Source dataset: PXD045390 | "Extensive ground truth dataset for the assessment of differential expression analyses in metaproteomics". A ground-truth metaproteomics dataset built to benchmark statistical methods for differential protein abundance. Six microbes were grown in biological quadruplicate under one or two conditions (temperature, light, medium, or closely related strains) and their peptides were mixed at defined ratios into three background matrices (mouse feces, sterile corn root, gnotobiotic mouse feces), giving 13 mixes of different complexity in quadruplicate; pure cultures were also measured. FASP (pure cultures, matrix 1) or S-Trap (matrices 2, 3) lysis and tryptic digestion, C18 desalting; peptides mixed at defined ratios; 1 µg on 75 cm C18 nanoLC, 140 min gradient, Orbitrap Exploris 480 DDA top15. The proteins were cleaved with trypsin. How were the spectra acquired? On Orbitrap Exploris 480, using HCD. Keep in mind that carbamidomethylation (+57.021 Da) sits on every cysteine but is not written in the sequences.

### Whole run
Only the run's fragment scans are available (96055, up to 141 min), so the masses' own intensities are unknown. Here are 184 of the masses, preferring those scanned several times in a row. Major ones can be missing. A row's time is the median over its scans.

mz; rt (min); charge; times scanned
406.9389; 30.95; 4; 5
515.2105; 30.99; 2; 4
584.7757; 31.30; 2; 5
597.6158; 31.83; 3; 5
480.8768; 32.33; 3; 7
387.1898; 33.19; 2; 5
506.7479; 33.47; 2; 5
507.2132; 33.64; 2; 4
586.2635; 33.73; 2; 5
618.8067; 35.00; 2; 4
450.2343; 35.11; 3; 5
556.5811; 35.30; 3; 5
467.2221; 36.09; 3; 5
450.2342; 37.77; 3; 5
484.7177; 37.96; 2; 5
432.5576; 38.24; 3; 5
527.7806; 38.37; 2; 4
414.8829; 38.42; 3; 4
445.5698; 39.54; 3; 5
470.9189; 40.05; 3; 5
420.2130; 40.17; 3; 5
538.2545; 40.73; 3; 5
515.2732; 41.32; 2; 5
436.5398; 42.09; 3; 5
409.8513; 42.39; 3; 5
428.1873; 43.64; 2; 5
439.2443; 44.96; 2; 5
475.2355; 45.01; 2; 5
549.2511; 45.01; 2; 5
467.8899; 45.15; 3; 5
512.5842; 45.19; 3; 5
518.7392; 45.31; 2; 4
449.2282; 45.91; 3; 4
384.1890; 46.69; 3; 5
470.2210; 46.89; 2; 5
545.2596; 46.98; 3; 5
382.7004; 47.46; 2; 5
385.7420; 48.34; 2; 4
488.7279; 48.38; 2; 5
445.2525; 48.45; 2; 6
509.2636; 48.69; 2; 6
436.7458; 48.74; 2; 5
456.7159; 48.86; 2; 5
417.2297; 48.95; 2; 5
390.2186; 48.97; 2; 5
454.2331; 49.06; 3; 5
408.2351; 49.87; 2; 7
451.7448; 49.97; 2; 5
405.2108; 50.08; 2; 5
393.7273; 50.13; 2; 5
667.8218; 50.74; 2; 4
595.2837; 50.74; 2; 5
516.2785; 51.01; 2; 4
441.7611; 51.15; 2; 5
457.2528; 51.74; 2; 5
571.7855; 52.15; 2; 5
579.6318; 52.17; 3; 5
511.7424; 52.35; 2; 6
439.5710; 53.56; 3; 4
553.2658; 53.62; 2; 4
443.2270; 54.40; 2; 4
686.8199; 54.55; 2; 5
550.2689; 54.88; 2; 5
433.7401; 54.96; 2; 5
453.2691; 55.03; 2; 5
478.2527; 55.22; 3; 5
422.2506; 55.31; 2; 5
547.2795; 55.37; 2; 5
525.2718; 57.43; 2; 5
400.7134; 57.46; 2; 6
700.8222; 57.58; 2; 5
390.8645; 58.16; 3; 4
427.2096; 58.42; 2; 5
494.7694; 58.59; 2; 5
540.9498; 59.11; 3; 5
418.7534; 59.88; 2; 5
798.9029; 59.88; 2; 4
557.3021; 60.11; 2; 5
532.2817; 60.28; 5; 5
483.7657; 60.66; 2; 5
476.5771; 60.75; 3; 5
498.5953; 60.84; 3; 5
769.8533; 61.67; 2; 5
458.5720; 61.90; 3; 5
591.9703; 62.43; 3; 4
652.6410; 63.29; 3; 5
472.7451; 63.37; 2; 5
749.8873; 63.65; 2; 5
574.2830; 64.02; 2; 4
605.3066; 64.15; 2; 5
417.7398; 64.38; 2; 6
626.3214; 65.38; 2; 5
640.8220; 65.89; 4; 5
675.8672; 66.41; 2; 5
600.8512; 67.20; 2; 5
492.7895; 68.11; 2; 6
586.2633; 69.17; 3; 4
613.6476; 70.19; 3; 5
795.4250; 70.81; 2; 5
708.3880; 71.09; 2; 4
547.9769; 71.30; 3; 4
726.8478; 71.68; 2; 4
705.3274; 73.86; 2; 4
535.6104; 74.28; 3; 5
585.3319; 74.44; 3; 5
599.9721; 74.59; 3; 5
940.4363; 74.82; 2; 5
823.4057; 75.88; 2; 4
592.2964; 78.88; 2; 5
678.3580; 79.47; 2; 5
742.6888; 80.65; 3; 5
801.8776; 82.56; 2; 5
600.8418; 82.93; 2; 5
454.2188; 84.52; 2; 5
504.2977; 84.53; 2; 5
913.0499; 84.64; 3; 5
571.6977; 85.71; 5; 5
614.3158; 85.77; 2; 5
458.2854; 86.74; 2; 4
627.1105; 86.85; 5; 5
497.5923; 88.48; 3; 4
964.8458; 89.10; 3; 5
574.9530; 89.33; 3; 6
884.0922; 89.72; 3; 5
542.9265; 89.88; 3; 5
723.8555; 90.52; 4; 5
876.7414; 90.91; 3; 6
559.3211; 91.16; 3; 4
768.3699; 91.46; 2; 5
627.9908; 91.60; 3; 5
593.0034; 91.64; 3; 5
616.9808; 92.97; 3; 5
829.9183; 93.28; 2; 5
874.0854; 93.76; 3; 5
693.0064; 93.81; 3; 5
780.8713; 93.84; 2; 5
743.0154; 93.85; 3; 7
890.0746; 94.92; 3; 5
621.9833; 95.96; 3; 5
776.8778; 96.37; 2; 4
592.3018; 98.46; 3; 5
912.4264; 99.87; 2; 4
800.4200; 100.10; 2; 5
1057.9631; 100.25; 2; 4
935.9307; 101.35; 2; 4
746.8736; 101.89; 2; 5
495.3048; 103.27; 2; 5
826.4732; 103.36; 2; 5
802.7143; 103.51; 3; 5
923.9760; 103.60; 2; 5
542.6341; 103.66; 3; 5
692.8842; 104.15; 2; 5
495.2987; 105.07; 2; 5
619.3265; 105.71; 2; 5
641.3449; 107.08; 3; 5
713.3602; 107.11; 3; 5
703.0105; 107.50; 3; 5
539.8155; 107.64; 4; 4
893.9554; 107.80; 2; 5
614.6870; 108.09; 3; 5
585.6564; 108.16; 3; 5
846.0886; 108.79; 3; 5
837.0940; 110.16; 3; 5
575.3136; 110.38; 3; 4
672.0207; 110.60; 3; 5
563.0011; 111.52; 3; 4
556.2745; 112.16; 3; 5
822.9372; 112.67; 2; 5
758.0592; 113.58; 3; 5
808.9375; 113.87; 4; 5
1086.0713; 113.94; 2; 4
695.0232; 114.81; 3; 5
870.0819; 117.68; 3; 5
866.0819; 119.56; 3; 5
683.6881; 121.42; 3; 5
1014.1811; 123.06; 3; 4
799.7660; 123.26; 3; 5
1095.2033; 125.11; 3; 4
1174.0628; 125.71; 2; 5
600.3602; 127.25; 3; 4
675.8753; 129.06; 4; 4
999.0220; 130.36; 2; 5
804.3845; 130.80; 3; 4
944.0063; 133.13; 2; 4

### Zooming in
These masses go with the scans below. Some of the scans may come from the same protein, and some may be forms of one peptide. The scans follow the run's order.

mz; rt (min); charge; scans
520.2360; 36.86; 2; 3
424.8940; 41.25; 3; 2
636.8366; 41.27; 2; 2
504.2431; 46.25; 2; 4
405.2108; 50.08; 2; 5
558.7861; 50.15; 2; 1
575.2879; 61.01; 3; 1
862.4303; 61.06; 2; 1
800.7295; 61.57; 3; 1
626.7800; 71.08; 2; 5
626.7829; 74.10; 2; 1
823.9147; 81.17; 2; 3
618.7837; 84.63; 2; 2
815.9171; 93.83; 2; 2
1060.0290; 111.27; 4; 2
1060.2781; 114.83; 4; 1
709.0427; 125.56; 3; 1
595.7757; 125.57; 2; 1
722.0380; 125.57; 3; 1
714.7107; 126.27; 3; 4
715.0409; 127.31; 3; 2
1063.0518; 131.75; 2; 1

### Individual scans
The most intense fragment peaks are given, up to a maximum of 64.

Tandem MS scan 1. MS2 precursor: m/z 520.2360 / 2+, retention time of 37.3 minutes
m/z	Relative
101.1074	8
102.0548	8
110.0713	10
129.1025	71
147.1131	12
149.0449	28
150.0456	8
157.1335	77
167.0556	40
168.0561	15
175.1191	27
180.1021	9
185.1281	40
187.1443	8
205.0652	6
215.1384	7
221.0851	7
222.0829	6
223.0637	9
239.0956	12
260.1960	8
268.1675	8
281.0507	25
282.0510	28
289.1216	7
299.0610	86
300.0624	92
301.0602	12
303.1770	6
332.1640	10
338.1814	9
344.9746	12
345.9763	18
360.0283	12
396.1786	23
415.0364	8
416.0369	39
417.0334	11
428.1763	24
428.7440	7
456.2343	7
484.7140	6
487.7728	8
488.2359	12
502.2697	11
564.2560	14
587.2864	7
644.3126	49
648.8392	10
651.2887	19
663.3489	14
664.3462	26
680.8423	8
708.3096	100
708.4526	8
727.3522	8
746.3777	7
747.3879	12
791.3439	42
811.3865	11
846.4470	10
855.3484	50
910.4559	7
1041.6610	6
Putative peptide: ALM[Oxidation]GSNM[Oxidation]QR
Estimated confidence: near certain
Other contenders: -
Source protein: DNA-directed RNA polymerase subunit beta (rpoB, Q1MIE9, Rhizobium johnstonii) (or a close relative)
Fragment ions:
  157.1335 a2+
  175.1191 y1+
  185.1281 b2+
  268.1675 b3-CH4SO+
  303.1770 y2+
  332.1640 b3+
  396.1786 y7-CH4SO++
  428.1763 y7++
  484.7140 y8++
  488.2359 precursor-CH4SO++
  564.2560 y4+
  587.2864 y5-CH4SO+
  644.3126 y6-CH4SO+
  651.2887 y5+
  708.3096 y6+
  791.3439 y7-CH4SO+
  855.3484 y7+

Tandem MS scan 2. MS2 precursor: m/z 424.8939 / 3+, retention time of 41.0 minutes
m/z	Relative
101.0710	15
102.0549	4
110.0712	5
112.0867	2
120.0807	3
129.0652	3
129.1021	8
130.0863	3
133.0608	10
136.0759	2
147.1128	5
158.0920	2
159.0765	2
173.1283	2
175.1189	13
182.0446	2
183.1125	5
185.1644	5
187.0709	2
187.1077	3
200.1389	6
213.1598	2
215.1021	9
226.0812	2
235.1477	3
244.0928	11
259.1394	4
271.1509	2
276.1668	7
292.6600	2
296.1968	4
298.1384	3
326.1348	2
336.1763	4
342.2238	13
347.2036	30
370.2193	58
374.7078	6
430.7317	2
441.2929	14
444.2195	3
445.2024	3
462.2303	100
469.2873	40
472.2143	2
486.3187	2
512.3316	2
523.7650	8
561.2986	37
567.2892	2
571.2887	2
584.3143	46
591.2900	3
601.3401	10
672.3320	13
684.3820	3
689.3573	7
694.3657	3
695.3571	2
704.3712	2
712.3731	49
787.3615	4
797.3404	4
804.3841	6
Putative peptide: RGGVVDQVDATR
Estimated confidence: near certain
Other contenders: -
Source protein: DNA-directed RNA polymerase subunit beta (rpoB, Q1MIE9, Rhizobium johnstonii)
Fragment ions:
  101.0710 immonium Q
  112.0867 immonium R-NH3
  158.0920 y1-NH3+
  159.0765 internal-DA-CO
  175.1189 y1+
  187.0709 internal-DA
  187.1077 internal-VD-CO
  215.1021 internal-VD
  235.1477 b5++
  244.0928 internal-DQ
  259.1394 y2-NH3+
  271.1509 b3+
  276.1668 y2+
  292.6600 b6++
  336.1763 y6-H2O++
  342.2238 a4+
  347.2036 y3+
  370.2193 b4+
  441.2929 a5+
  444.2195 y4-H2O+
  445.2024 y4-NH3+
  462.2303 y4+
  469.2873 b5+
  561.2986 y5+
  567.2892 b6-NH3+
  584.3143 b6+
  672.3320 y6-NH3+
  684.3820 a7+
  689.3573 y6+
  694.3657 b7-H2O+
  712.3731 b7+
  787.3615 y7-NH3+
  804.3841 y7+

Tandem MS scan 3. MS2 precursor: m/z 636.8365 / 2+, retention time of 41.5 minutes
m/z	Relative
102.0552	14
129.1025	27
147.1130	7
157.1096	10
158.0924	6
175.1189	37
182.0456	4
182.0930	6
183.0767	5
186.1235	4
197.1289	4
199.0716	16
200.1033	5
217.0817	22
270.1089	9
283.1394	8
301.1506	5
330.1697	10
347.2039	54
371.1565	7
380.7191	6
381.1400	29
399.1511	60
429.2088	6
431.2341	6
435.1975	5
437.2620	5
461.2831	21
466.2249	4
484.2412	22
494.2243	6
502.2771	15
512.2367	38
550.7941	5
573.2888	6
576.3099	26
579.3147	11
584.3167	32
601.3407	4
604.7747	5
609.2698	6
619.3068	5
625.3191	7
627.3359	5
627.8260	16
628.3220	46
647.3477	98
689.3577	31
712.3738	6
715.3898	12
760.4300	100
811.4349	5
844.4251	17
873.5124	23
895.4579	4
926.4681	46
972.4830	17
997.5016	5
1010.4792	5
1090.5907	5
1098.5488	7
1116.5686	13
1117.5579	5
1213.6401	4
Same neutral mass as scan 2, in a different charge state and at about the same time. The peaks in common include scan 2's b6+, b7+, y1+, y3+ and y6+.
Putative peptide: RGGVVDQVDATR
Estimated confidence: near certain
Other contenders: -
Source protein: DNA-directed RNA polymerase subunit beta (rpoB, Q1MIE9, Rhizobium johnstonii)
Fragment ions:
  157.1096 y1-H2O+
  158.0924 y1-NH3+
  175.1189 y1+
  347.2039 y3+
  584.3167 b6+
  627.8260 precursor-H2O++
  628.3220 precursor-NH3++
  689.3577 y6+
  712.3738 b7+
  811.4349 b8+
  926.4681 b9+
  997.5016 b10+
  1098.5488 b11+
  1116.5686 y11+

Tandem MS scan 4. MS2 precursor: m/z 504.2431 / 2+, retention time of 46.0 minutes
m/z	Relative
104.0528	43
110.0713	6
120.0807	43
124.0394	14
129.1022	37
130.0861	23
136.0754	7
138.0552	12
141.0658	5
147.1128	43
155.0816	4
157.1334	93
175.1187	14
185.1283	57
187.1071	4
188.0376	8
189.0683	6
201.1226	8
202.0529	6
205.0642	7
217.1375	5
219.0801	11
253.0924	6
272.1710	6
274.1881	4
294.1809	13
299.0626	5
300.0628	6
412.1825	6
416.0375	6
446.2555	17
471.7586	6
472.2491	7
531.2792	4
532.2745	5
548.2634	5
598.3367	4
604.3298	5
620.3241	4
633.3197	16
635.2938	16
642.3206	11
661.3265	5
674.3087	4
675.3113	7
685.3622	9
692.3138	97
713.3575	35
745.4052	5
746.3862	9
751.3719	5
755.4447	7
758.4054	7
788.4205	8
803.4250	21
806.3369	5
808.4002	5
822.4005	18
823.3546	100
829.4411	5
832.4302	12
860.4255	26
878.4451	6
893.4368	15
Against scan 1, the neutral mass is about 31.99 Da lighter. Recurring here: scan 1's b2+ and y1+. Moved by the same mass, divided by the ion's charge: scan 1's y7+ to 823.3546, y7++ to 412.1825.
Putative peptide: ALMGSNMQR
Estimated confidence: near certain
Other contenders: -
Source protein: DNA-directed RNA polymerase subunit beta (rpoB, Q1MIE9, Rhizobium johnstonii) (or a close relative)
Fragment ions:
  104.0528 immonium M
  157.1334 a2+
  175.1187 y1+
  185.1283 b2+
  189.0683 internal-MG
  412.1825 y7++
  548.2634 y4+
  635.2938 y5+
  674.3087 y6-H2O+
  692.3138 y6+
  823.3546 y7+

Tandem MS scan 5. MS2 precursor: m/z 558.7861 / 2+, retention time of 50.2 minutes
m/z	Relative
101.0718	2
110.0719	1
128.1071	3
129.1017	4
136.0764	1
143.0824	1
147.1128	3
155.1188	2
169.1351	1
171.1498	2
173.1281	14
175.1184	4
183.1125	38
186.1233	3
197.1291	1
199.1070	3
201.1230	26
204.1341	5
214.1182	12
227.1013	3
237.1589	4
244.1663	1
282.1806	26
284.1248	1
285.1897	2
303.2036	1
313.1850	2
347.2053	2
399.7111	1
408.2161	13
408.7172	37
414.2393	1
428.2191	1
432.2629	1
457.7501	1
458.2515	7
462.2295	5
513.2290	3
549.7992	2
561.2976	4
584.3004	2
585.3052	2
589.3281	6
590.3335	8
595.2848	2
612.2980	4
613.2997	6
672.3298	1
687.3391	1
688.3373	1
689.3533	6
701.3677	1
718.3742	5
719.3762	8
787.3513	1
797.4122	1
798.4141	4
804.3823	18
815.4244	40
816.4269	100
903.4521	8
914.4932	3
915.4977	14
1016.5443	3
Compared with scan 3, this peptide measures about 156.10 Da lighter. The peaks in common include that scan's y1+, y3+ and y6+.
Putative peptide: GGVVDQVDATR
Estimated confidence: very likely
Other contenders: -
Source protein: DNA-directed RNA polymerase subunit beta (rpoB, Q1MIE9, Rhizobium johnstonii)
Fragment ions:
  101.0718 immonium Q
  175.1184 y1+
  186.1233 a3+
  214.1182 b3+
  285.1897 a4+
  313.1850 b4+
  347.2053 y3+
  462.2295 y4+
  561.2976 y5+
  672.3298 y6-NH3+
  689.3533 y6+
  787.3513 y7-NH3+
  804.3823 y7+
  903.4521 y8+
Further peaks fit a co-eluting peptide: VTVPEGTQVGK [z=2] - y1+ 147.1128, b2+ 201.1230, y2+ 204.1341, y3+ 303.2036, y6+ 589.3281, y7+ 718.3742, y8+ 815.4244, y9+ 914.4932

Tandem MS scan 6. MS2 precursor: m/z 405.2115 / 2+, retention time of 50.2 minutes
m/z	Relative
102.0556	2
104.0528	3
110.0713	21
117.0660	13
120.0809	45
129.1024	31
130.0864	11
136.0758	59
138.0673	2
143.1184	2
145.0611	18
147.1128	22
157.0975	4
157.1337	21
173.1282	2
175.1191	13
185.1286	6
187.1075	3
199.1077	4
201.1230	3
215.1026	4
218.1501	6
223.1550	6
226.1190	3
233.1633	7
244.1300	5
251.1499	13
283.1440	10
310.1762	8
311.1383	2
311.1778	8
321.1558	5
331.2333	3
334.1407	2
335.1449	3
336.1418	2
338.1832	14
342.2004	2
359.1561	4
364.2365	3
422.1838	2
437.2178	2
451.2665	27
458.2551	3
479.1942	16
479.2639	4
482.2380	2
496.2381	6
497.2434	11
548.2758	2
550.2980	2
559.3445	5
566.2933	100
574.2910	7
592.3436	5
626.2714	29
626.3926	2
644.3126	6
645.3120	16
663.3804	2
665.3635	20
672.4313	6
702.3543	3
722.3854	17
Putative peptide: SGVDIYR
Estimated confidence: near certain
Other contenders: -
Source protein: DNA-directed RNA polymerase subunit beta (rpoB, Q1MIE9, Rhizobium johnstonii)
Fragment ions:
  117.0660 a2+
  129.1024 internal-GV-CO
  136.0758 immonium Y
  145.0611 b2+
  157.0975 internal-GV
  175.1191 y1+
  187.1075 internal-VD-CO
  215.1026 internal-VD
  226.1190 b3-H2O+
  244.1300 b3+
  321.1558 y2-NH3+
  338.1832 y2+
  359.1561 b4+
  451.2665 y3+
  566.2933 y4+
  665.3635 y5+
  722.3854 y6+
Further peaks fit a co-eluting peptide: HLIDIAK [z=2] - y1+ 147.1128, y2+ 218.1501, b2+ 251.1499, y3+ 331.2333, b3+ 364.2365, b4+ 479.2639, y5+ 559.3445, b5+ 592.3436, b6+ 663.3804, y6+ 672.4313

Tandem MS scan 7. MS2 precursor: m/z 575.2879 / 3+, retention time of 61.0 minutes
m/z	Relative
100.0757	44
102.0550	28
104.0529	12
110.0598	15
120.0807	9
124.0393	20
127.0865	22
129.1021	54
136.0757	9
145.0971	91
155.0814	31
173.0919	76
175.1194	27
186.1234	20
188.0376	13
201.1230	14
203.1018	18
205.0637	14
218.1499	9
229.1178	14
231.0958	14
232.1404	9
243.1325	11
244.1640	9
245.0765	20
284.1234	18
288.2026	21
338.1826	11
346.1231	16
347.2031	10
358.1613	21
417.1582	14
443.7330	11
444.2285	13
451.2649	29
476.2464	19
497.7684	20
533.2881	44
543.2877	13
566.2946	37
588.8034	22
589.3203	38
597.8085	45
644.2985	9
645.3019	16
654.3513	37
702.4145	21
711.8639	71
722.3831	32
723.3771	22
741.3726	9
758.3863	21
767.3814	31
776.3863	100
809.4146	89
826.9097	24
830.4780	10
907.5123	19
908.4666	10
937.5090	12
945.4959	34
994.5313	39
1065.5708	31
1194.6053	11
Compared with scan 6, the neutral mass is about 914.43 Da heavier. The peaks in common include scan 6's y1+, y2+, y3+, y4+ and y6+.
Putative peptide: ATEDLEAGKSGVDIYR
Estimated confidence: near certain
Other contenders: -
Source protein: DNA-directed RNA polymerase subunit beta (rpoB, Q1MIE9, Rhizobium johnstonii)
Fragment ions:
  102.0550 immonium E
  136.0757 immonium Y
  145.0971 a2+
  155.0814 b2-H2O+
  173.0919 b2+
  175.1194 y1+
  186.1234 internal-GK
  201.1230 internal-DL-CO
  203.1018 internal-TE-CO
  229.1178 internal-DL
  231.0958 internal-TE
  243.1325 internal-LE
  245.0765 internal-ED
  284.1234 b3-H2O+
  338.1826 y2+
  346.1231 internal-TED
  358.1613 internal-EDL
  417.1582 b4+
  451.2649 y3+
  497.7684 y9++
  533.2881 y10++
  566.2946 y4+
  588.8034 y11-H2O++
  597.8085 y11++
  654.3513 y12++
  711.8639 y13++
  722.3831 y6+
  767.3814 y14-H2O++
  776.3863 y14++
  809.4146 y7+
  826.9097 y15++
  937.5090 y8+
  994.5313 y9+
  1065.5708 y10+
  1194.6053 y11+
Further peaks fit a co-eluting peptide: GM[Oxidation]DQLLETAR [z=2] - b2+ 205.0637, y3+ 347.2031, y4+ 476.2464, y6+ 702.4145, y7+ 830.4780, y8+ 945.4959

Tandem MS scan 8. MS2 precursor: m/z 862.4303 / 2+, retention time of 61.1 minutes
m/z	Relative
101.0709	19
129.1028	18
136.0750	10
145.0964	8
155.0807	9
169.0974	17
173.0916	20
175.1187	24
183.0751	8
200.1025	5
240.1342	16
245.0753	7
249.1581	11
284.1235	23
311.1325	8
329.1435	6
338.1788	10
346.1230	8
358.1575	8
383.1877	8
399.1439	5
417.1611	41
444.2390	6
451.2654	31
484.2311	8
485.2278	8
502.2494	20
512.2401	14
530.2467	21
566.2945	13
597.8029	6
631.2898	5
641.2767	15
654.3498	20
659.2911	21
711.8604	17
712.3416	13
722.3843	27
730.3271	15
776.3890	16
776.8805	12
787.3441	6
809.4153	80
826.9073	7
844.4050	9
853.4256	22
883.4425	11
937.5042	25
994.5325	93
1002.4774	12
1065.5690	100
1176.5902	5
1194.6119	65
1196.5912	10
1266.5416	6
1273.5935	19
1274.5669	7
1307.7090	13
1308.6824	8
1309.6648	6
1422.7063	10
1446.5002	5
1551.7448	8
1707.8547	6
Same neutral mass as scan 7, at another charge and at about the same time. Recurring here: that scan's y9+, y10+, y11+, y11++, y12++, y13++, y14++ and y15++.
Putative peptide: ATEDLEAGKSGVDIYR
Estimated confidence: near certain
Other contenders: -
Source protein: DNA-directed RNA polymerase subunit beta (rpoB, Q1MIE9, Rhizobium johnstonii)
Fragment ions:
  136.0750 immonium Y
  145.0964 a2+
  155.0807 b2-H2O+
  173.0916 b2+
  175.1187 y1+
  245.0753 internal-ED
  284.1235 b3-H2O+
  338.1788 y2+
  346.1230 internal-TED
  399.1439 b4-H2O+
  417.1611 b4+
  451.2654 y3+
  502.2494 a5+
  512.2401 b5-H2O+
  530.2467 b5+
  566.2945 y4+
  597.8029 y11++
  631.2898 a6+
  641.2767 b6-H2O+
  654.3498 y12++
  659.2911 b6+
  711.8604 y13++
  722.3843 y6+
  730.3271 b7+
  776.3890 y14++
  787.3441 b8+
  809.4153 y7+
  826.9073 y15++
  853.4256 precursor-H2O++
  937.5042 y8+
  994.5325 y9+
  1002.4774 b10+
  1065.5690 y10+
  1176.5902 y11-H2O+
  1194.6119 y11+
  1273.5935 b13+
  1307.7090 y12+
  1422.7063 y13+
  1551.7448 y14+

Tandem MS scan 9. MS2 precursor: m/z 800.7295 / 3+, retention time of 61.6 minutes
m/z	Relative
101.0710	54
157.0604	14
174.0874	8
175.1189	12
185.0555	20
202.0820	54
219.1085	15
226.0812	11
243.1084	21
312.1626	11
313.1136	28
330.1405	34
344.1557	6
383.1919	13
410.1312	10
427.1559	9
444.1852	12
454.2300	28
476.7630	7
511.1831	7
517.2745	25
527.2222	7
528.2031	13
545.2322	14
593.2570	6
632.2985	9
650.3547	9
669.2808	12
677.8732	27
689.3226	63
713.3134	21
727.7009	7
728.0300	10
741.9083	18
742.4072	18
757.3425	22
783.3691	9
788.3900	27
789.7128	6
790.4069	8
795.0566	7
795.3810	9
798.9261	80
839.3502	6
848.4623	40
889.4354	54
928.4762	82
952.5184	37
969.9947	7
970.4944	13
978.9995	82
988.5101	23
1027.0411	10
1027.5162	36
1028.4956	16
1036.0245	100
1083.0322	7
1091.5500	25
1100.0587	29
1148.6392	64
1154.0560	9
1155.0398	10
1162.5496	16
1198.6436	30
Putative peptide: SNQNTCVNQRPLVTVGDEVNR
Estimated confidence: near certain
Other contenders: -
Source protein: DNA-directed RNA polymerase subunit beta (rpoB, Q1MIE9, Rhizobium johnstonii)
Fragment ions:
  101.0710 immonium Q
  174.0874 a2+
  175.1189 y1+
  185.0555 b2-NH3+
  202.0820 b2+
  243.1084 internal-NQ
  313.1136 b3-NH3+
  330.1405 b3+
  344.1557 internal-QNT
  427.1559 b4-NH3+
  444.1852 b4+
  517.2745 y4+
  527.2222 b5-H2O+
  528.2031 b5-NH3+
  545.2322 b5+
  593.2570 b10-NH3++
  632.2985 y5+
  677.8732 y12++
  689.3226 y6+
  741.9083 y13++
  742.4072 y13++ isotope
  788.3900 y7+
  790.4069 y14-NH3++
  795.0566 precursor-NH3+++
  798.9261 y14++
  848.4623 y15++
  889.4354 y8+
  928.4762 y16++
  969.9947 y17-H2O++
  970.4944 y9-H2O+
  978.9995 y17++
  988.5101 y9+
  1027.5162 y18-NH3++
  1036.0245 y18++
  1100.0587 y19++
  1198.6436 y11+

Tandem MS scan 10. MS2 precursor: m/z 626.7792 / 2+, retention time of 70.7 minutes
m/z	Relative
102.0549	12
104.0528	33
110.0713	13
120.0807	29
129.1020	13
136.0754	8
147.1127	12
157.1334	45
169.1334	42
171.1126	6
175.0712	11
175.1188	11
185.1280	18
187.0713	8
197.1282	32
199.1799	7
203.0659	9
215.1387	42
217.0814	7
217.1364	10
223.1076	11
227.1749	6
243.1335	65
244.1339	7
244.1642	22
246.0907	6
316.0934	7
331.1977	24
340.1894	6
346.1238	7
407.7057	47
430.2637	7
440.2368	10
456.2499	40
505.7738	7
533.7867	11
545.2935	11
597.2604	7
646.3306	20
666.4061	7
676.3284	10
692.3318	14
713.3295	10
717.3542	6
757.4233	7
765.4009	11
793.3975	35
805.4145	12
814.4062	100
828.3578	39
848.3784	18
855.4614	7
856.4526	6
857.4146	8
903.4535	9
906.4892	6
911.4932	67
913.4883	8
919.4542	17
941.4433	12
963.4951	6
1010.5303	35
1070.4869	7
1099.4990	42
Putative peptide: DSMNLM[Oxidation]DVSPK
Estimated confidence: near certain
Other contenders: -
Source protein: DNA-directed RNA polymerase subunit beta (rpoB, Q1MIE9, Rhizobium johnstonii)
Fragment ions:
  104.0528 immonium M
  129.1020 y1-H2O+
  147.1127 y1+
  175.0712 a2+
  203.0659 b2+
  244.1642 y2+
  316.0934 b3-H2O+
  331.1977 y3+
  430.2637 y4+
  545.2935 y5+
  692.3318 y6+
  805.4145 y7+
  855.4614 y8-CH4SO+
  919.4542 y8+
Further peaks fit a co-eluting peptide: LEPVPGIEEGGR [z=2] - y1+ 175.1188, b2+ 243.1335, b3+ 340.1894, y7+ 717.3542, y8+ 814.4062, y10+ 1010.5303

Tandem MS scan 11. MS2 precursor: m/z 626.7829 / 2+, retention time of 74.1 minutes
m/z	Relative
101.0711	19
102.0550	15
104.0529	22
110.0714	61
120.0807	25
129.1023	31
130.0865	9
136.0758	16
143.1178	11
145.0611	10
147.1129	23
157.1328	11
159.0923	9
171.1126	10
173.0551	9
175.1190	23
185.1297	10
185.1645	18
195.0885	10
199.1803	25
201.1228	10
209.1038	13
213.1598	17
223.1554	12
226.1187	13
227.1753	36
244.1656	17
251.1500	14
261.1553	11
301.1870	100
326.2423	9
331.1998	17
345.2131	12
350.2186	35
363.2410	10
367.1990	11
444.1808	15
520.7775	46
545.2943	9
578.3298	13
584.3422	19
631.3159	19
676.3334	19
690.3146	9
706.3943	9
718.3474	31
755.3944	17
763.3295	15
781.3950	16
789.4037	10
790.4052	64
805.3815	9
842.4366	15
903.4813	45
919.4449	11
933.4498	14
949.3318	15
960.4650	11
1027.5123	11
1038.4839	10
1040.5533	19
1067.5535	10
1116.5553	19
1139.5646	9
The same precursor as scan 10, but 3 min later. A modification may sit on another residue here, which would move the fragments between the two sites. The peaks in common include scan 10's y1+, y2+, y3+ and y5+.
Putative peptide: DSM[Oxidation]NLMDVSPK
Estimated confidence: very likely
Other contenders: -
Source protein: DNA-directed RNA polymerase subunit beta (rpoB, Q1MIE9, Rhizobium johnstonii)
Fragment ions:
  104.0529 immonium M
  129.1023 y1-H2O+
  130.0865 y1-NH3+
  147.1129 y1+
  244.1656 y2+
  331.1998 y3+
  545.2943 y5+
  676.3334 y6+

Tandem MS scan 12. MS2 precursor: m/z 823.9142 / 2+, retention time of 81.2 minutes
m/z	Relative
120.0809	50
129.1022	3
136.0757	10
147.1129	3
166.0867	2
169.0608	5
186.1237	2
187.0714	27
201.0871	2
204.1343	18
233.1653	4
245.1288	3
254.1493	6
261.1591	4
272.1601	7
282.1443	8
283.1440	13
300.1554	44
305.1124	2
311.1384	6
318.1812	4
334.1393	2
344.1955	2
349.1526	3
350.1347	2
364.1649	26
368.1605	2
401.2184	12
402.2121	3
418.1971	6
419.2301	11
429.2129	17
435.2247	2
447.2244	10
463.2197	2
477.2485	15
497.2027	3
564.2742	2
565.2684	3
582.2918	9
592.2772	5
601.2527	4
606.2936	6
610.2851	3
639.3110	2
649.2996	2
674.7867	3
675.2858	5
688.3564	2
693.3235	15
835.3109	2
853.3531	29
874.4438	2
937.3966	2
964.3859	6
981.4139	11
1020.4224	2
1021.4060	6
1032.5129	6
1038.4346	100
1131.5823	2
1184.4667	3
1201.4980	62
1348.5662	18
Putative peptide: AEAPFVGTGM[Oxidation]EPVVAR
Estimated confidence: likely
Other contenders: -
Source protein: DNA-directed RNA polymerase subunit beta (rpoB, Q1MIE9, Rhizobium johnstonii), if the peptide is right
Fragment ions:
  120.0809 immonium F
  201.0871 b2+
  429.2129 y8-NH3++
  688.3564 y13++
  874.4438 y8+
  1032.5129 y10+
  1131.5823 y11+
Further peaks fit a co-eluting peptide: EGLFYGQCSELCGK [z=2] - y1+ 147.1129, b2+ 187.0714, y2+ 204.1343, b3+ 300.1554, y3+ 364.1649, b4+ 447.2244, y4+ 477.2485, y5+ 606.2936, b5+ 610.2851, y6+ 693.3235, y7+ 853.3531, y8+ 981.4139, y9+ 1038.4346, y10+ 1201.4980, y11+ 1348.5662

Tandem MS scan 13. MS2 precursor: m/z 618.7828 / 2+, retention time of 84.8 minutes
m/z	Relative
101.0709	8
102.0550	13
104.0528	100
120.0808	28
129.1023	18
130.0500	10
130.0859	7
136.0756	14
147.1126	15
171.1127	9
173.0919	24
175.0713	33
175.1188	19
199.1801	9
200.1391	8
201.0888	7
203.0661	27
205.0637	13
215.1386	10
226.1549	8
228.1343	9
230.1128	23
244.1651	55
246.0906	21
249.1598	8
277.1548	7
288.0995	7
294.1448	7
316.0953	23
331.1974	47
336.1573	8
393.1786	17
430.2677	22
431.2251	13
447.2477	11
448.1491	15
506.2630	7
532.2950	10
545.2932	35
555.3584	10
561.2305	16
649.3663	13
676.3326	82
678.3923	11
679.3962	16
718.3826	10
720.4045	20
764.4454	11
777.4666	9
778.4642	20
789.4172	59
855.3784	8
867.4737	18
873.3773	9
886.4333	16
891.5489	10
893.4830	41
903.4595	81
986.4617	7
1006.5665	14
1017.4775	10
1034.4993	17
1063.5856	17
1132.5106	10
Relative to scan 10, this peptide measures about 15.99 Da lighter. Shared peaks include scan 10's b2+, y1+, y2+, y3+, y4+ and y5+. Moved by the same mass: that scan's y6+ to 676.3326, y7+ to 789.4172, y8+ to 903.4595.
Putative peptide: DSMNLMDVSPK
Estimated confidence: near certain
Other contenders: -
Source protein: DNA-directed RNA polymerase subunit beta (rpoB, Q1MIE9, Rhizobium johnstonii)
Fragment ions:
  104.0528 immonium M
  129.1023 y1-H2O+
  130.0859 y1-NH3+
  147.1126 y1+
  175.0713 a2+
  200.1391 internal-NL-CO
  203.0661 b2+
  226.1549 y2-H2O+
  228.1343 internal-NL
  244.1651 y2+
  246.0906 internal-MN
  316.0953 b3-H2O+
  331.1974 y3+
  430.2677 y4+
  448.1491 b4+
  545.2932 y5+
  561.2305 b5+
  676.3326 y6+
  789.4172 y7+
  886.4333 y8-NH3+
  903.4595 y8+
  1017.4775 y9-NH3+
  1034.4993 y9+

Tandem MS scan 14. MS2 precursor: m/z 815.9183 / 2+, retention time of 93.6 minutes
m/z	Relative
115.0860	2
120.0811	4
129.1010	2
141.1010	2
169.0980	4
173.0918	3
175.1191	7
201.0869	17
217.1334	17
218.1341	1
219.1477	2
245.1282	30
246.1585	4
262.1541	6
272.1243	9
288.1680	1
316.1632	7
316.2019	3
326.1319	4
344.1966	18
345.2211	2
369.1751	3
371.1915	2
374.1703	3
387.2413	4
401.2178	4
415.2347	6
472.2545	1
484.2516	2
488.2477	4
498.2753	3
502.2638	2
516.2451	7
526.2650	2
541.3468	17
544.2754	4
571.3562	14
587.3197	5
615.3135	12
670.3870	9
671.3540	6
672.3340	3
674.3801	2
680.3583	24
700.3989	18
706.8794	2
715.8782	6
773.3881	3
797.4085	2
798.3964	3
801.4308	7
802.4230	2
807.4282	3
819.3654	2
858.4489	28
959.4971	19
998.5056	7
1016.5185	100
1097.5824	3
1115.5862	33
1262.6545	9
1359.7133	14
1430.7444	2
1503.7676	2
Putative peptide: AEAPFVGTGMEPVVAR
Estimated confidence: near certain
Other contenders: -
Source protein: DNA-directed RNA polymerase subunit beta (rpoB, Q1MIE9, Rhizobium johnstonii)
Fragment ions:
  120.0811 immonium F
  141.1010 internal-AP-CO
  169.0980 internal-AP
  173.0918 a2+
  175.1191 y1+
  201.0869 b2+
  217.1334 internal-PF-CO
  218.1341 internal-PF-CO isotope
  245.1282 internal-PF
  246.1585 y2+
  272.1243 b3+
  316.1632 internal-APF
  344.1966 internal-PFV
  345.2211 y3+
  369.1751 b4+
  401.2178 internal-PFVG
  415.2347 internal-APFV
  488.2477 a5+
  502.2638 internal-PFVGT
  516.2451 b5+
  541.3468 y5+
  587.3197 a6+
  615.3135 b6+
  670.3870 y6+
  671.3540 y13-H2O++
  672.3340 b7+
  680.3583 y13++
  715.8782 y14++
  773.3881 b8+
  801.4308 y7+
  858.4489 y8+
  959.4971 y9+
  998.5056 y10-H2O+
  1016.5185 y10+
  1097.5824 y11-H2O+
  1115.5862 y11+
  1262.6545 y12+
  1359.7133 y13+
  1430.7444 y14+

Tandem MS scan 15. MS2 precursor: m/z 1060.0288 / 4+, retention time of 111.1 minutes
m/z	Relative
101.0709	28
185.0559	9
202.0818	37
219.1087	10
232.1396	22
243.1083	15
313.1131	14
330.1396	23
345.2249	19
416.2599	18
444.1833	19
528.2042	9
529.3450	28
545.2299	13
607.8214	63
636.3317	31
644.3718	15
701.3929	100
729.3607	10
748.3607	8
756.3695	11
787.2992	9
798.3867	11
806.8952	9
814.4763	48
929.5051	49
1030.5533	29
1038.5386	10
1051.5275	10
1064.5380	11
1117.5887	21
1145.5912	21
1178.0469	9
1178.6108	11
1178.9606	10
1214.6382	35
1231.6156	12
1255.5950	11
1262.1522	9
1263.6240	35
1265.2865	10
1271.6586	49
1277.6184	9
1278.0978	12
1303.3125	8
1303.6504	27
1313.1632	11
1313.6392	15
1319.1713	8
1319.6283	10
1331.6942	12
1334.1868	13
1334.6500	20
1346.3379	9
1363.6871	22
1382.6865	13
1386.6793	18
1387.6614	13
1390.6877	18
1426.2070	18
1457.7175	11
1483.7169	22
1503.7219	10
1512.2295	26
Relative to scan 9, this peptide measures about 1836.92 Da heavier. The peaks in common include that scan's b2+, b3+, b4+ and b5+.
Putative peptide: SNQNTCVNQRPLVTVGDEVNRGDILADGPSTDLGDLALGR
Estimated confidence: near certain
Other contenders: -
Source protein: DNA-directed RNA polymerase subunit beta (rpoB, Q1MIE9, Rhizobium johnstonii)
Fragment ions:
  101.0709 immonium Q
  185.0559 b2-NH3+
  202.0818 b2+
  232.1396 y2+
  243.1083 internal-NQ
  313.1131 b3-NH3+
  330.1396 b3+
  345.2249 y3+
  416.2599 y4+
  444.1833 b4+
  528.2042 b5-NH3+
  529.3450 y5+
  545.2299 b5+
  607.8214 y12++
  636.3317 y13++
  644.3718 y6+
  701.3929 y7+
  729.3607 y15++
  756.3695 b13++
  787.2992 b7-NH3+
  798.3867 b14-NH3++
  806.8952 b14++
  814.4763 y8+
  929.5051 y9+
  1030.5533 y10+
  1117.5887 y11+
  1214.6382 y12+
  1231.6156 y35+++
  1263.6240 y25++
  1271.6586 y13+
  1277.6184 b23++
  1303.3125 y37+++
  1303.6504 y37+++ isotope
  1313.1632 y26++
  1363.6871 y27++
  1386.6793 y14+
  1390.6877 b25++
  1426.2070 b26++
  1457.7175 y15+
  1483.7169 b27++
  1503.7219 b28-NH3++
  1512.2295 b28++

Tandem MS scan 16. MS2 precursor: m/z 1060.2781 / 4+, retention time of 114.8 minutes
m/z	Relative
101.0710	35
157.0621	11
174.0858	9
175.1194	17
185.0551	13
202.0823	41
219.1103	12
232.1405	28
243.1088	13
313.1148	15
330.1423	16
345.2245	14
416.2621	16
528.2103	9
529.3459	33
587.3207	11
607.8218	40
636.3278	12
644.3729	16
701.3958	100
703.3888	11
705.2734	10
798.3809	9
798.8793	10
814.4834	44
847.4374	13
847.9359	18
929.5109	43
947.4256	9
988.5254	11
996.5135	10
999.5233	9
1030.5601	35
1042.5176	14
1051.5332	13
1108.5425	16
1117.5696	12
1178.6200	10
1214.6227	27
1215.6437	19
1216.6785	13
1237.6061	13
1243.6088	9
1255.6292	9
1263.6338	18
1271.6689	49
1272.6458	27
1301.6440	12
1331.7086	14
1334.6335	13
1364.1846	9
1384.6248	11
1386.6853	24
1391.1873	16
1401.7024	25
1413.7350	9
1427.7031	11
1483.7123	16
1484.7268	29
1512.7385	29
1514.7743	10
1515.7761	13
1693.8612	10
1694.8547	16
Putative peptide: SNQNTCVNQRPLVTVGDEVN[Deamidated]RGDILADGPSTDLGDLALGR
Estimated confidence: long shot
Other contenders: SNQNTCVN[Deamidated]QRPLVTVGDEVNRGDILADGPSTDLGDLALGR (long shot); SNQN[Deamidated]TCVNQRPLVTVGDEVNRGDILADGPSTDLGDLALGR (long shot); SNQNTCVNQRPLVTVGDEVNRGDILADGPSTDLGDLALGR selected as M+1 (long shot)
Source protein: DNA-directed RNA polymerase subunit beta (rpoB, Q1MIE9, Rhizobium johnstonii), if the peptide is right
Fragment ions (first sequence):
  101.0710 immonium Q
  174.0858 a2+
  175.1194 y1+
  185.0551 b2-NH3+
  202.0823 b2+
  232.1405 y2+
  243.1088 internal-NQ
  313.1148 b3-NH3+
  330.1423 b3+
  345.2245 y3+
  416.2621 y4+
  528.2103 b5-NH3+
  529.3459 y5+
  607.8218 y12++
  636.3278 y13++
  644.3729 y6+
  701.3958 y7+
  705.2734 b6+
  798.3809 b14-NH3++
  798.8793 b14-NH3++ isotope
  814.4834 y8+
  847.4374 b15-H2O++
  847.9359 b15-H2O++ isotope
  929.5109 y9+
  1030.5601 y10+
  1117.5696 y11+
  1178.6200 y34+++
  1214.6227 y12+
  1271.6689 y13+
  1334.6335 b24++
  1364.1846 y27++
  1386.6853 y14+
  1391.1873 b25++
  1413.7350 y28++
  1512.7385 b28++
  1693.8612 b15-H2O+
  1694.8547 b15-NH3+

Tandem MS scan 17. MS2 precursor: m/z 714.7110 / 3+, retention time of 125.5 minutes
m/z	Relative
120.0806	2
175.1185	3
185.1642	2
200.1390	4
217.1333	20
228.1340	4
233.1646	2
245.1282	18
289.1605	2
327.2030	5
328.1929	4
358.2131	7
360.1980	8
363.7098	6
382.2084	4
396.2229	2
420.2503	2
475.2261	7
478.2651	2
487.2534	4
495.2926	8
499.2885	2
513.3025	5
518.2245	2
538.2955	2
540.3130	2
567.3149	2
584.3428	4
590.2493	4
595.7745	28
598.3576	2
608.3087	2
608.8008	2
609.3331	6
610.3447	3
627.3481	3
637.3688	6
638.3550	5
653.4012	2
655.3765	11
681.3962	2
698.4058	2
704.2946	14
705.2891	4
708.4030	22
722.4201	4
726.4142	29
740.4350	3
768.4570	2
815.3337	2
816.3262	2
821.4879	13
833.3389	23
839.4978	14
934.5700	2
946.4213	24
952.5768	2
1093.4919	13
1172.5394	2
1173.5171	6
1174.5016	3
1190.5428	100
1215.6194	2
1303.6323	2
Putative peptide: QVVSVAAALIPFLENDDANR
Estimated confidence: near certain
Other contenders: -
Source protein: DNA-directed RNA polymerase subunit beta (rpoB, Q1MIE9, Rhizobium johnstonii)
Fragment ions:
  120.0806 immonium F
  175.1185 y1+
  200.1390 a2+
  217.1333 internal-PF-CO
  228.1340 b2+
  245.1282 internal-PF
  289.1605 y2+
  327.2030 b3+
  358.2131 internal-IPF
  360.1980 y3+
  396.2229 b4-H2O+
  475.2261 y4+
  487.2534 internal-PFLE
  495.2926 b5-H2O+
  513.3025 b5+
  567.3149 b6-NH3+
  584.3428 b6+
  590.2493 y5+
  595.7745 y10++
  637.3688 b7-H2O+
  638.3550 b7-NH3+
  655.3765 b7+
  704.2946 y6+
  708.4030 b8-H2O+
  726.4142 b8+
  815.3337 y7-H2O+
  821.4879 b9-H2O+
  833.3389 y7+
  839.4978 b9+
  934.5700 b10-H2O+
  946.4213 y8+
  952.5768 b10+
  1093.4919 y9+
  1172.5394 y10-H2O+
  1173.5171 y10-NH3+
  1190.5428 y10+
  1303.6323 y11+

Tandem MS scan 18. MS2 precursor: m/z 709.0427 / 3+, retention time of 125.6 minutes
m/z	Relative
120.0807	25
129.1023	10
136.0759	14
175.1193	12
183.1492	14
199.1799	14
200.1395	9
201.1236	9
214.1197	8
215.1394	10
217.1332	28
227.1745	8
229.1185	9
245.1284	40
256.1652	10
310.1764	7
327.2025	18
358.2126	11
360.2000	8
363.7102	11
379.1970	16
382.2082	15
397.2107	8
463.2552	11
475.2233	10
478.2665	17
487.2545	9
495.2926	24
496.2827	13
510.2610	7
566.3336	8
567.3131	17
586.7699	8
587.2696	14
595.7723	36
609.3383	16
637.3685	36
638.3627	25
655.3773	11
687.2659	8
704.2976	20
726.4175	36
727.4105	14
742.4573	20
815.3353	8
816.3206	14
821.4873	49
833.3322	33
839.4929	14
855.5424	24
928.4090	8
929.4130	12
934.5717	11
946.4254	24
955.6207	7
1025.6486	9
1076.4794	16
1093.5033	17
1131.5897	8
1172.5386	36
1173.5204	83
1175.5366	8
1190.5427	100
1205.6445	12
Compared with scan 17, the neutral mass is about 17.00 Da lighter. The peaks in common include scan 17's y3+, y4+, y6+, y7+, y8+, y9+, y10+ and y10++. Shifted by that mass: scan 17's b7+ to 638.3627.
Putative peptide: [Gln->pyro-Glu]-QVVSVAAALIPFLENDDANR
Estimated confidence: very likely
Other contenders: -
Source protein: DNA-directed RNA polymerase subunit beta (rpoB, Q1MIE9, Rhizobium johnstonii)
Fragment ions:
  120.0807 immonium F
  175.1193 y1+
  199.1799 internal-LI-CO
  214.1197 internal-AAA
  217.1332 internal-PF-CO
  227.1745 internal-LI
  245.1284 internal-PF
  256.1652 internal-AAL
  310.1764 b3+
  327.2025 internal-AAAL
  358.2126 internal-IPF
  360.2000 y3+
  379.1970 b4-H2O+
  397.2107 b4+
  475.2233 y4+
  478.2665 b5-H2O+
  487.2545 internal-PFLE
  496.2827 b5+
  567.3131 b6+
  586.7699 y10-H2O++
  587.2696 y10-NH3++
  595.7723 y10++
  638.3627 b7+
  687.2659 y6-NH3+
  704.2976 y6+
  815.3353 y7-H2O+
  816.3206 y7-NH3+
  833.3322 y7+
  928.4090 y8-H2O+
  929.4130 y8-NH3+
  946.4254 y8+
  1076.4794 y9-NH3+
  1093.5033 y9+
  1172.5386 y10-H2O+
  1173.5204 y10-NH3+
  1190.5427 y10+

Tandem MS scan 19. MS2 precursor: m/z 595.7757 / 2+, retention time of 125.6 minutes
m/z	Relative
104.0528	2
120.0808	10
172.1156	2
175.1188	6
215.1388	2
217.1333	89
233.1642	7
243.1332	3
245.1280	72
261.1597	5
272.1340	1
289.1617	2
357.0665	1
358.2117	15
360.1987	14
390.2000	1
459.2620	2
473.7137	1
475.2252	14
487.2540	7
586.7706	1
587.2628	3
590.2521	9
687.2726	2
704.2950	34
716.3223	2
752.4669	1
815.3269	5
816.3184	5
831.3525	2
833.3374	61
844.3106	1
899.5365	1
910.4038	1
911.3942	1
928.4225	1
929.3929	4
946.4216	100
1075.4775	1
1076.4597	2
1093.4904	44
Relative to scan 17, the neutral mass is about 951.57 Da lighter. Recurring here: scan 17's y2+, y3+, y4+, y5+, y6+, y7+, y8+ and y9+.
Putative peptide: PFLENDDANR
Estimated confidence: near certain
Other contenders: -
Source protein: DNA-directed RNA polymerase subunit beta (rpoB, Q1MIE9, Rhizobium johnstonii)
Fragment ions:
  120.0808 immonium F
  175.1188 y1+
  215.1388 internal-LE-CO
  217.1333 a2+
  233.1642 internal-FL-CO
  243.1332 internal-LE
  245.1280 b2+
  261.1597 internal-FL
  272.1340 y2-NH3+
  289.1617 y2+
  358.2117 b3+
  360.1987 y3+
  390.2000 internal-FLE
  459.2620 a4+
  473.7137 y8++
  475.2252 y4+
  487.2540 b4+
  586.7706 precursor-H2O++
  587.2628 precursor-NH3++
  590.2521 y5+
  687.2726 y6-NH3+
  704.2950 y6+
  716.3223 b6+
  815.3269 y7-H2O+
  816.3184 y7-NH3+
  831.3525 b7+
  833.3374 y7+
  929.3929 y8-NH3+
  946.4216 y8+
  1075.4775 y9-H2O+
  1076.4597 y9-NH3+
  1093.4904 y9+

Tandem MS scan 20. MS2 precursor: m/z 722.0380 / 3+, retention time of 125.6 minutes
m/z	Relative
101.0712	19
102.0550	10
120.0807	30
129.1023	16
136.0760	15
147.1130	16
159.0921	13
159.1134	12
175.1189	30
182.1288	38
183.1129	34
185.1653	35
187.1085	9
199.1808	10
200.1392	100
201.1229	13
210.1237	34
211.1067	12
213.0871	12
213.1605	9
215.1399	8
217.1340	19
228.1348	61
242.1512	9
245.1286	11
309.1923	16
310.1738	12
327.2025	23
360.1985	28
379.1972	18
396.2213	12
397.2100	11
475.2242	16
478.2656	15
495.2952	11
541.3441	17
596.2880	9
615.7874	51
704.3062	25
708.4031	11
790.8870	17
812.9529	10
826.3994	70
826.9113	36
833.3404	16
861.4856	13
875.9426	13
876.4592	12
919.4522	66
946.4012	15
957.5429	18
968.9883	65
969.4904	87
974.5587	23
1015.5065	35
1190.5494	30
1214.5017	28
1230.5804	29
Putative peptide: unassigned

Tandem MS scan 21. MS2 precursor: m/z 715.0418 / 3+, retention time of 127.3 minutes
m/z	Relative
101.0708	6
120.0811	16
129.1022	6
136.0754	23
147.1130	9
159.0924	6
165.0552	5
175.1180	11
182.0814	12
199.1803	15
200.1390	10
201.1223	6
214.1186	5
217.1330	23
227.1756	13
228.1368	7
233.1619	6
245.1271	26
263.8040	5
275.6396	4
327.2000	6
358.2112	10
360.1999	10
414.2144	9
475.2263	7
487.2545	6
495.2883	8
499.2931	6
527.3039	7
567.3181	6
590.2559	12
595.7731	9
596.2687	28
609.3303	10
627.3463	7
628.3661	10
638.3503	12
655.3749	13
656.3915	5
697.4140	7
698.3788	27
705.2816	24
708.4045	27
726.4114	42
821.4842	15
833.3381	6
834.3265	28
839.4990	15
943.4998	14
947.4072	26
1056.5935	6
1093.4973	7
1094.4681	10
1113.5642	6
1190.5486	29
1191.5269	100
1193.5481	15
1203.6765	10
Relative to scan 17, this peptide measures about 0.99 Da heavier. Shared peaks include scan 17's b3+, b7+, b8+, b9+, y1+, y3+, y4+ and y5+. Shifted by that mass: that scan's y6+ to 705.2816, y7+ to 834.3265, y8+ to 947.4072, y9+ to 1094.4681, y10+ to 1191.5269.
Putative peptide: QVVSVAAALIPFLEN[Deamidated]DDANR
Estimated confidence: near certain
Other contenders: -
Source protein: DNA-directed RNA polymerase subunit beta (rpoB, Q1MIE9, Rhizobium johnstonii)
Fragment ions:
  101.0708 a1+
  120.0811 immonium F
  175.1180 y1+
  199.1803 internal-LI-CO
  200.1390 a2+
  214.1186 internal-AAA
  217.1330 internal-PF-CO
  227.1756 internal-LI
  228.1368 b2+
  245.1271 internal-PF
  327.2000 b3+
  358.2112 internal-IPF
  360.1999 y3+
  475.2263 y4+
  487.2545 internal-PFLE
  495.2883 b5-H2O+
  567.3181 b6-NH3+
  590.2559 y5+
  596.2687 y10++
  638.3503 b7-NH3+
  655.3749 b7+
  705.2816 y6+
  708.4045 b8-H2O+
  726.4114 b8+
  821.4842 b9-H2O+
  834.3265 y7+
  839.4990 b9+
  947.4072 y8+
  1094.4681 y9+
  1191.5269 y10+

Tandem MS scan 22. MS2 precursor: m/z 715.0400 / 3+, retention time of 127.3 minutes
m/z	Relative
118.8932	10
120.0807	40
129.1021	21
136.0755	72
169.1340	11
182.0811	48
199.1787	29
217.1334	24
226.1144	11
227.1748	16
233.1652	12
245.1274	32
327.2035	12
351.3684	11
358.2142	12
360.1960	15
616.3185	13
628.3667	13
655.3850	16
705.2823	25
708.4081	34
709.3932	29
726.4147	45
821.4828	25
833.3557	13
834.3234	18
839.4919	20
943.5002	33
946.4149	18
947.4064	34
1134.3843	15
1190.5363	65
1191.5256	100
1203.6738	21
The same precursor as scan 21 and at about the same time. Shared peaks include that scan's b7+, b8+, b9+, y3+, y6+, y7+, y8+ and y10+.
Putative peptide: QVVSVAAALIPFLEN[Deamidated]DDANR
Estimated confidence: likely
Other contenders: QVVSVAAALIPFLENDDAN[Deamidated]R (long shot)
Source protein: DNA-directed RNA polymerase subunit beta (rpoB, Q1MIE9, Rhizobium johnstonii)
Fragment ions (first sequence):
  120.0807 immonium F
  199.1787 internal-LI-CO
  217.1334 internal-PF-CO
  227.1748 internal-LI
  245.1274 internal-PF
  327.2035 b3+
  358.2142 internal-IPF
  360.1960 y3+
  655.3850 b7+
  705.2823 y6+
  708.4081 b8-H2O+
  709.3932 b8-NH3+
  726.4147 b8+
  821.4828 b9-H2O+
  834.3234 y7+
  839.4919 b9+
  947.4064 y8+
  1191.5256 y10+

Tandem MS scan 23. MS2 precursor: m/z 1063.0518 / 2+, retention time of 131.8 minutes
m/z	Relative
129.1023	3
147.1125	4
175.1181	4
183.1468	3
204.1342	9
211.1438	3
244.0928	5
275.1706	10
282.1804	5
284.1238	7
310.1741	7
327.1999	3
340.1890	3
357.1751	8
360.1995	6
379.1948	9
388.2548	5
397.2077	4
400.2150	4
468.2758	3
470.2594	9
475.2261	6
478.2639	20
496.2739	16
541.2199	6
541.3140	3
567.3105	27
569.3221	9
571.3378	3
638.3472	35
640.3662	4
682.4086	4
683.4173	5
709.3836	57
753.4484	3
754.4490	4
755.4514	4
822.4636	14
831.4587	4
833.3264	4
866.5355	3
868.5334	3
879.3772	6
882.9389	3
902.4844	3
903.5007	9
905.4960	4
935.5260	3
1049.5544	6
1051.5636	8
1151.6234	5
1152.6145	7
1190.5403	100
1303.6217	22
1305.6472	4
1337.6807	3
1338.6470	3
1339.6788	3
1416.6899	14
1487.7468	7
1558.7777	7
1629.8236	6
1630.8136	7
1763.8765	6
The same neutral mass as scan 18, in a different charge state, but 6 min later. Shared peaks include that scan's b5+, b6+, b7+, y1+, y3+, y4+, y7+ and y10+.
Putative peptide: [Gln->pyro-Glu]-QVVSVAAALIPFLENDDANR
Estimated confidence: near certain
Other contenders: -
Source protein: DNA-directed RNA polymerase subunit beta (rpoB, Q1MIE9, Rhizobium johnstonii)
Fragment ions:
  175.1181 y1+
  183.1468 internal-IP-CO
  211.1438 internal-IP
  282.1804 a3+
  310.1741 b3+
  327.1999 internal-AAAL
  360.1995 y3+
  379.1948 b4-H2O+
  397.2077 b4+
  468.2758 a5+
  475.2261 y4+
  478.2639 b5-H2O+
  496.2739 b5+
  567.3105 b6+
  638.3472 b7+
  709.3836 b8+
  822.4636 b9+
  833.3264 y7+
  1190.5403 y10+
  1303.6217 y11+
  1416.6899 y12+
  1487.7468 y13+
  1558.7777 y14+
  1629.8236 y15+
  1630.8136 y15+ isotope
Further peaks fit a co-eluting peptide: DAGLLVIALDTPLEPADAADATFATDNLLAGK [z=3] - y1+ 147.1125, y2+ 204.1342, b3+ 244.0928, y3+ 275.1706, b4+ 357.1751, y4+ 388.2548, b5+ 470.2594, b6+ 569.3221, b7+ 682.4086, b8+ 753.4484, b9+ 866.5355, y9+ 902.4844, y10+ 1049.5544

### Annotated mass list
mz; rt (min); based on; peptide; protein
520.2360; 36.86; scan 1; ALM[Oxidation]GSNM[Oxidation]QR; rpoB (or a close relative)
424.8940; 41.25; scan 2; RGGVVDQVDATR; rpoB
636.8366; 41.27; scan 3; RGGVVDQVDATR; rpoB
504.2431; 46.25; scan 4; ALMGSNMQR; rpoB (or a close relative)
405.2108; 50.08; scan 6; SGVDIYR; rpoB
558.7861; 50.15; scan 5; GGVVDQVDATR; rpoB
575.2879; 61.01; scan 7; ATEDLEAGKSGVDIYR; rpoB
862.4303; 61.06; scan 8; ATEDLEAGKSGVDIYR; rpoB
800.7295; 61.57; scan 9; SNQNTCVNQRPLVTVGDEVNR; rpoB
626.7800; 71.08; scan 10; DSMNLM[Oxidation]DVSPK; rpoB
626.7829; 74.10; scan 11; DSM[Oxidation]NLMDVSPK; rpoB
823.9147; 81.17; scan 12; AEAPFVGTGM[Oxidation]EPVVAR (uncertain); rpoB, if the peptide is right
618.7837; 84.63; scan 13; DSMNLMDVSPK; rpoB
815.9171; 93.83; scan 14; AEAPFVGTGMEPVVAR; rpoB
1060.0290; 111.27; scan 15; SNQNTCVNQRPLVTVGDEVNRGDILADGPSTDLGDLALGR; rpoB
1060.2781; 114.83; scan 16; SNQNTCVNQRPLVTVGDEVN[Deamidated]RGDILADGPSTDLGDLALGR (only a guess); rpoB, if the peptide is right
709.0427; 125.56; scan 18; [Gln->pyro-Glu]-QVVSVAAALIPFLENDDANR; rpoB
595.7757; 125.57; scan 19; PFLENDDANR; rpoB
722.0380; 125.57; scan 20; no label; -
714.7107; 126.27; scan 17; QVVSVAAALIPFLENDDANR; rpoB
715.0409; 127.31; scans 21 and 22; QVVSVAAALIPFLEN[Deamidated]DDANR; rpoB
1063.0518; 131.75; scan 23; [Gln->pyro-Glu]-QVVSVAAALIPFLENDDANR; rpoB

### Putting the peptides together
- Scans 1, 2, 3, 4, 5, 6, 7, 8, 9, 10, 11, 13, 14, 15, 17, 18, 19, 21, 22 and 23: 11 peptides of DNA-directed RNA polymerase subunit beta (rpoB, Q1MIE9, Rhizobium johnstonii). These scans cover residues 658-697, 705-720, 730-741, 746-761 and 768-807 of its 1379 residues. 1 of the peptides could also come from a close relative. Scans 12 and 16 may belong here too.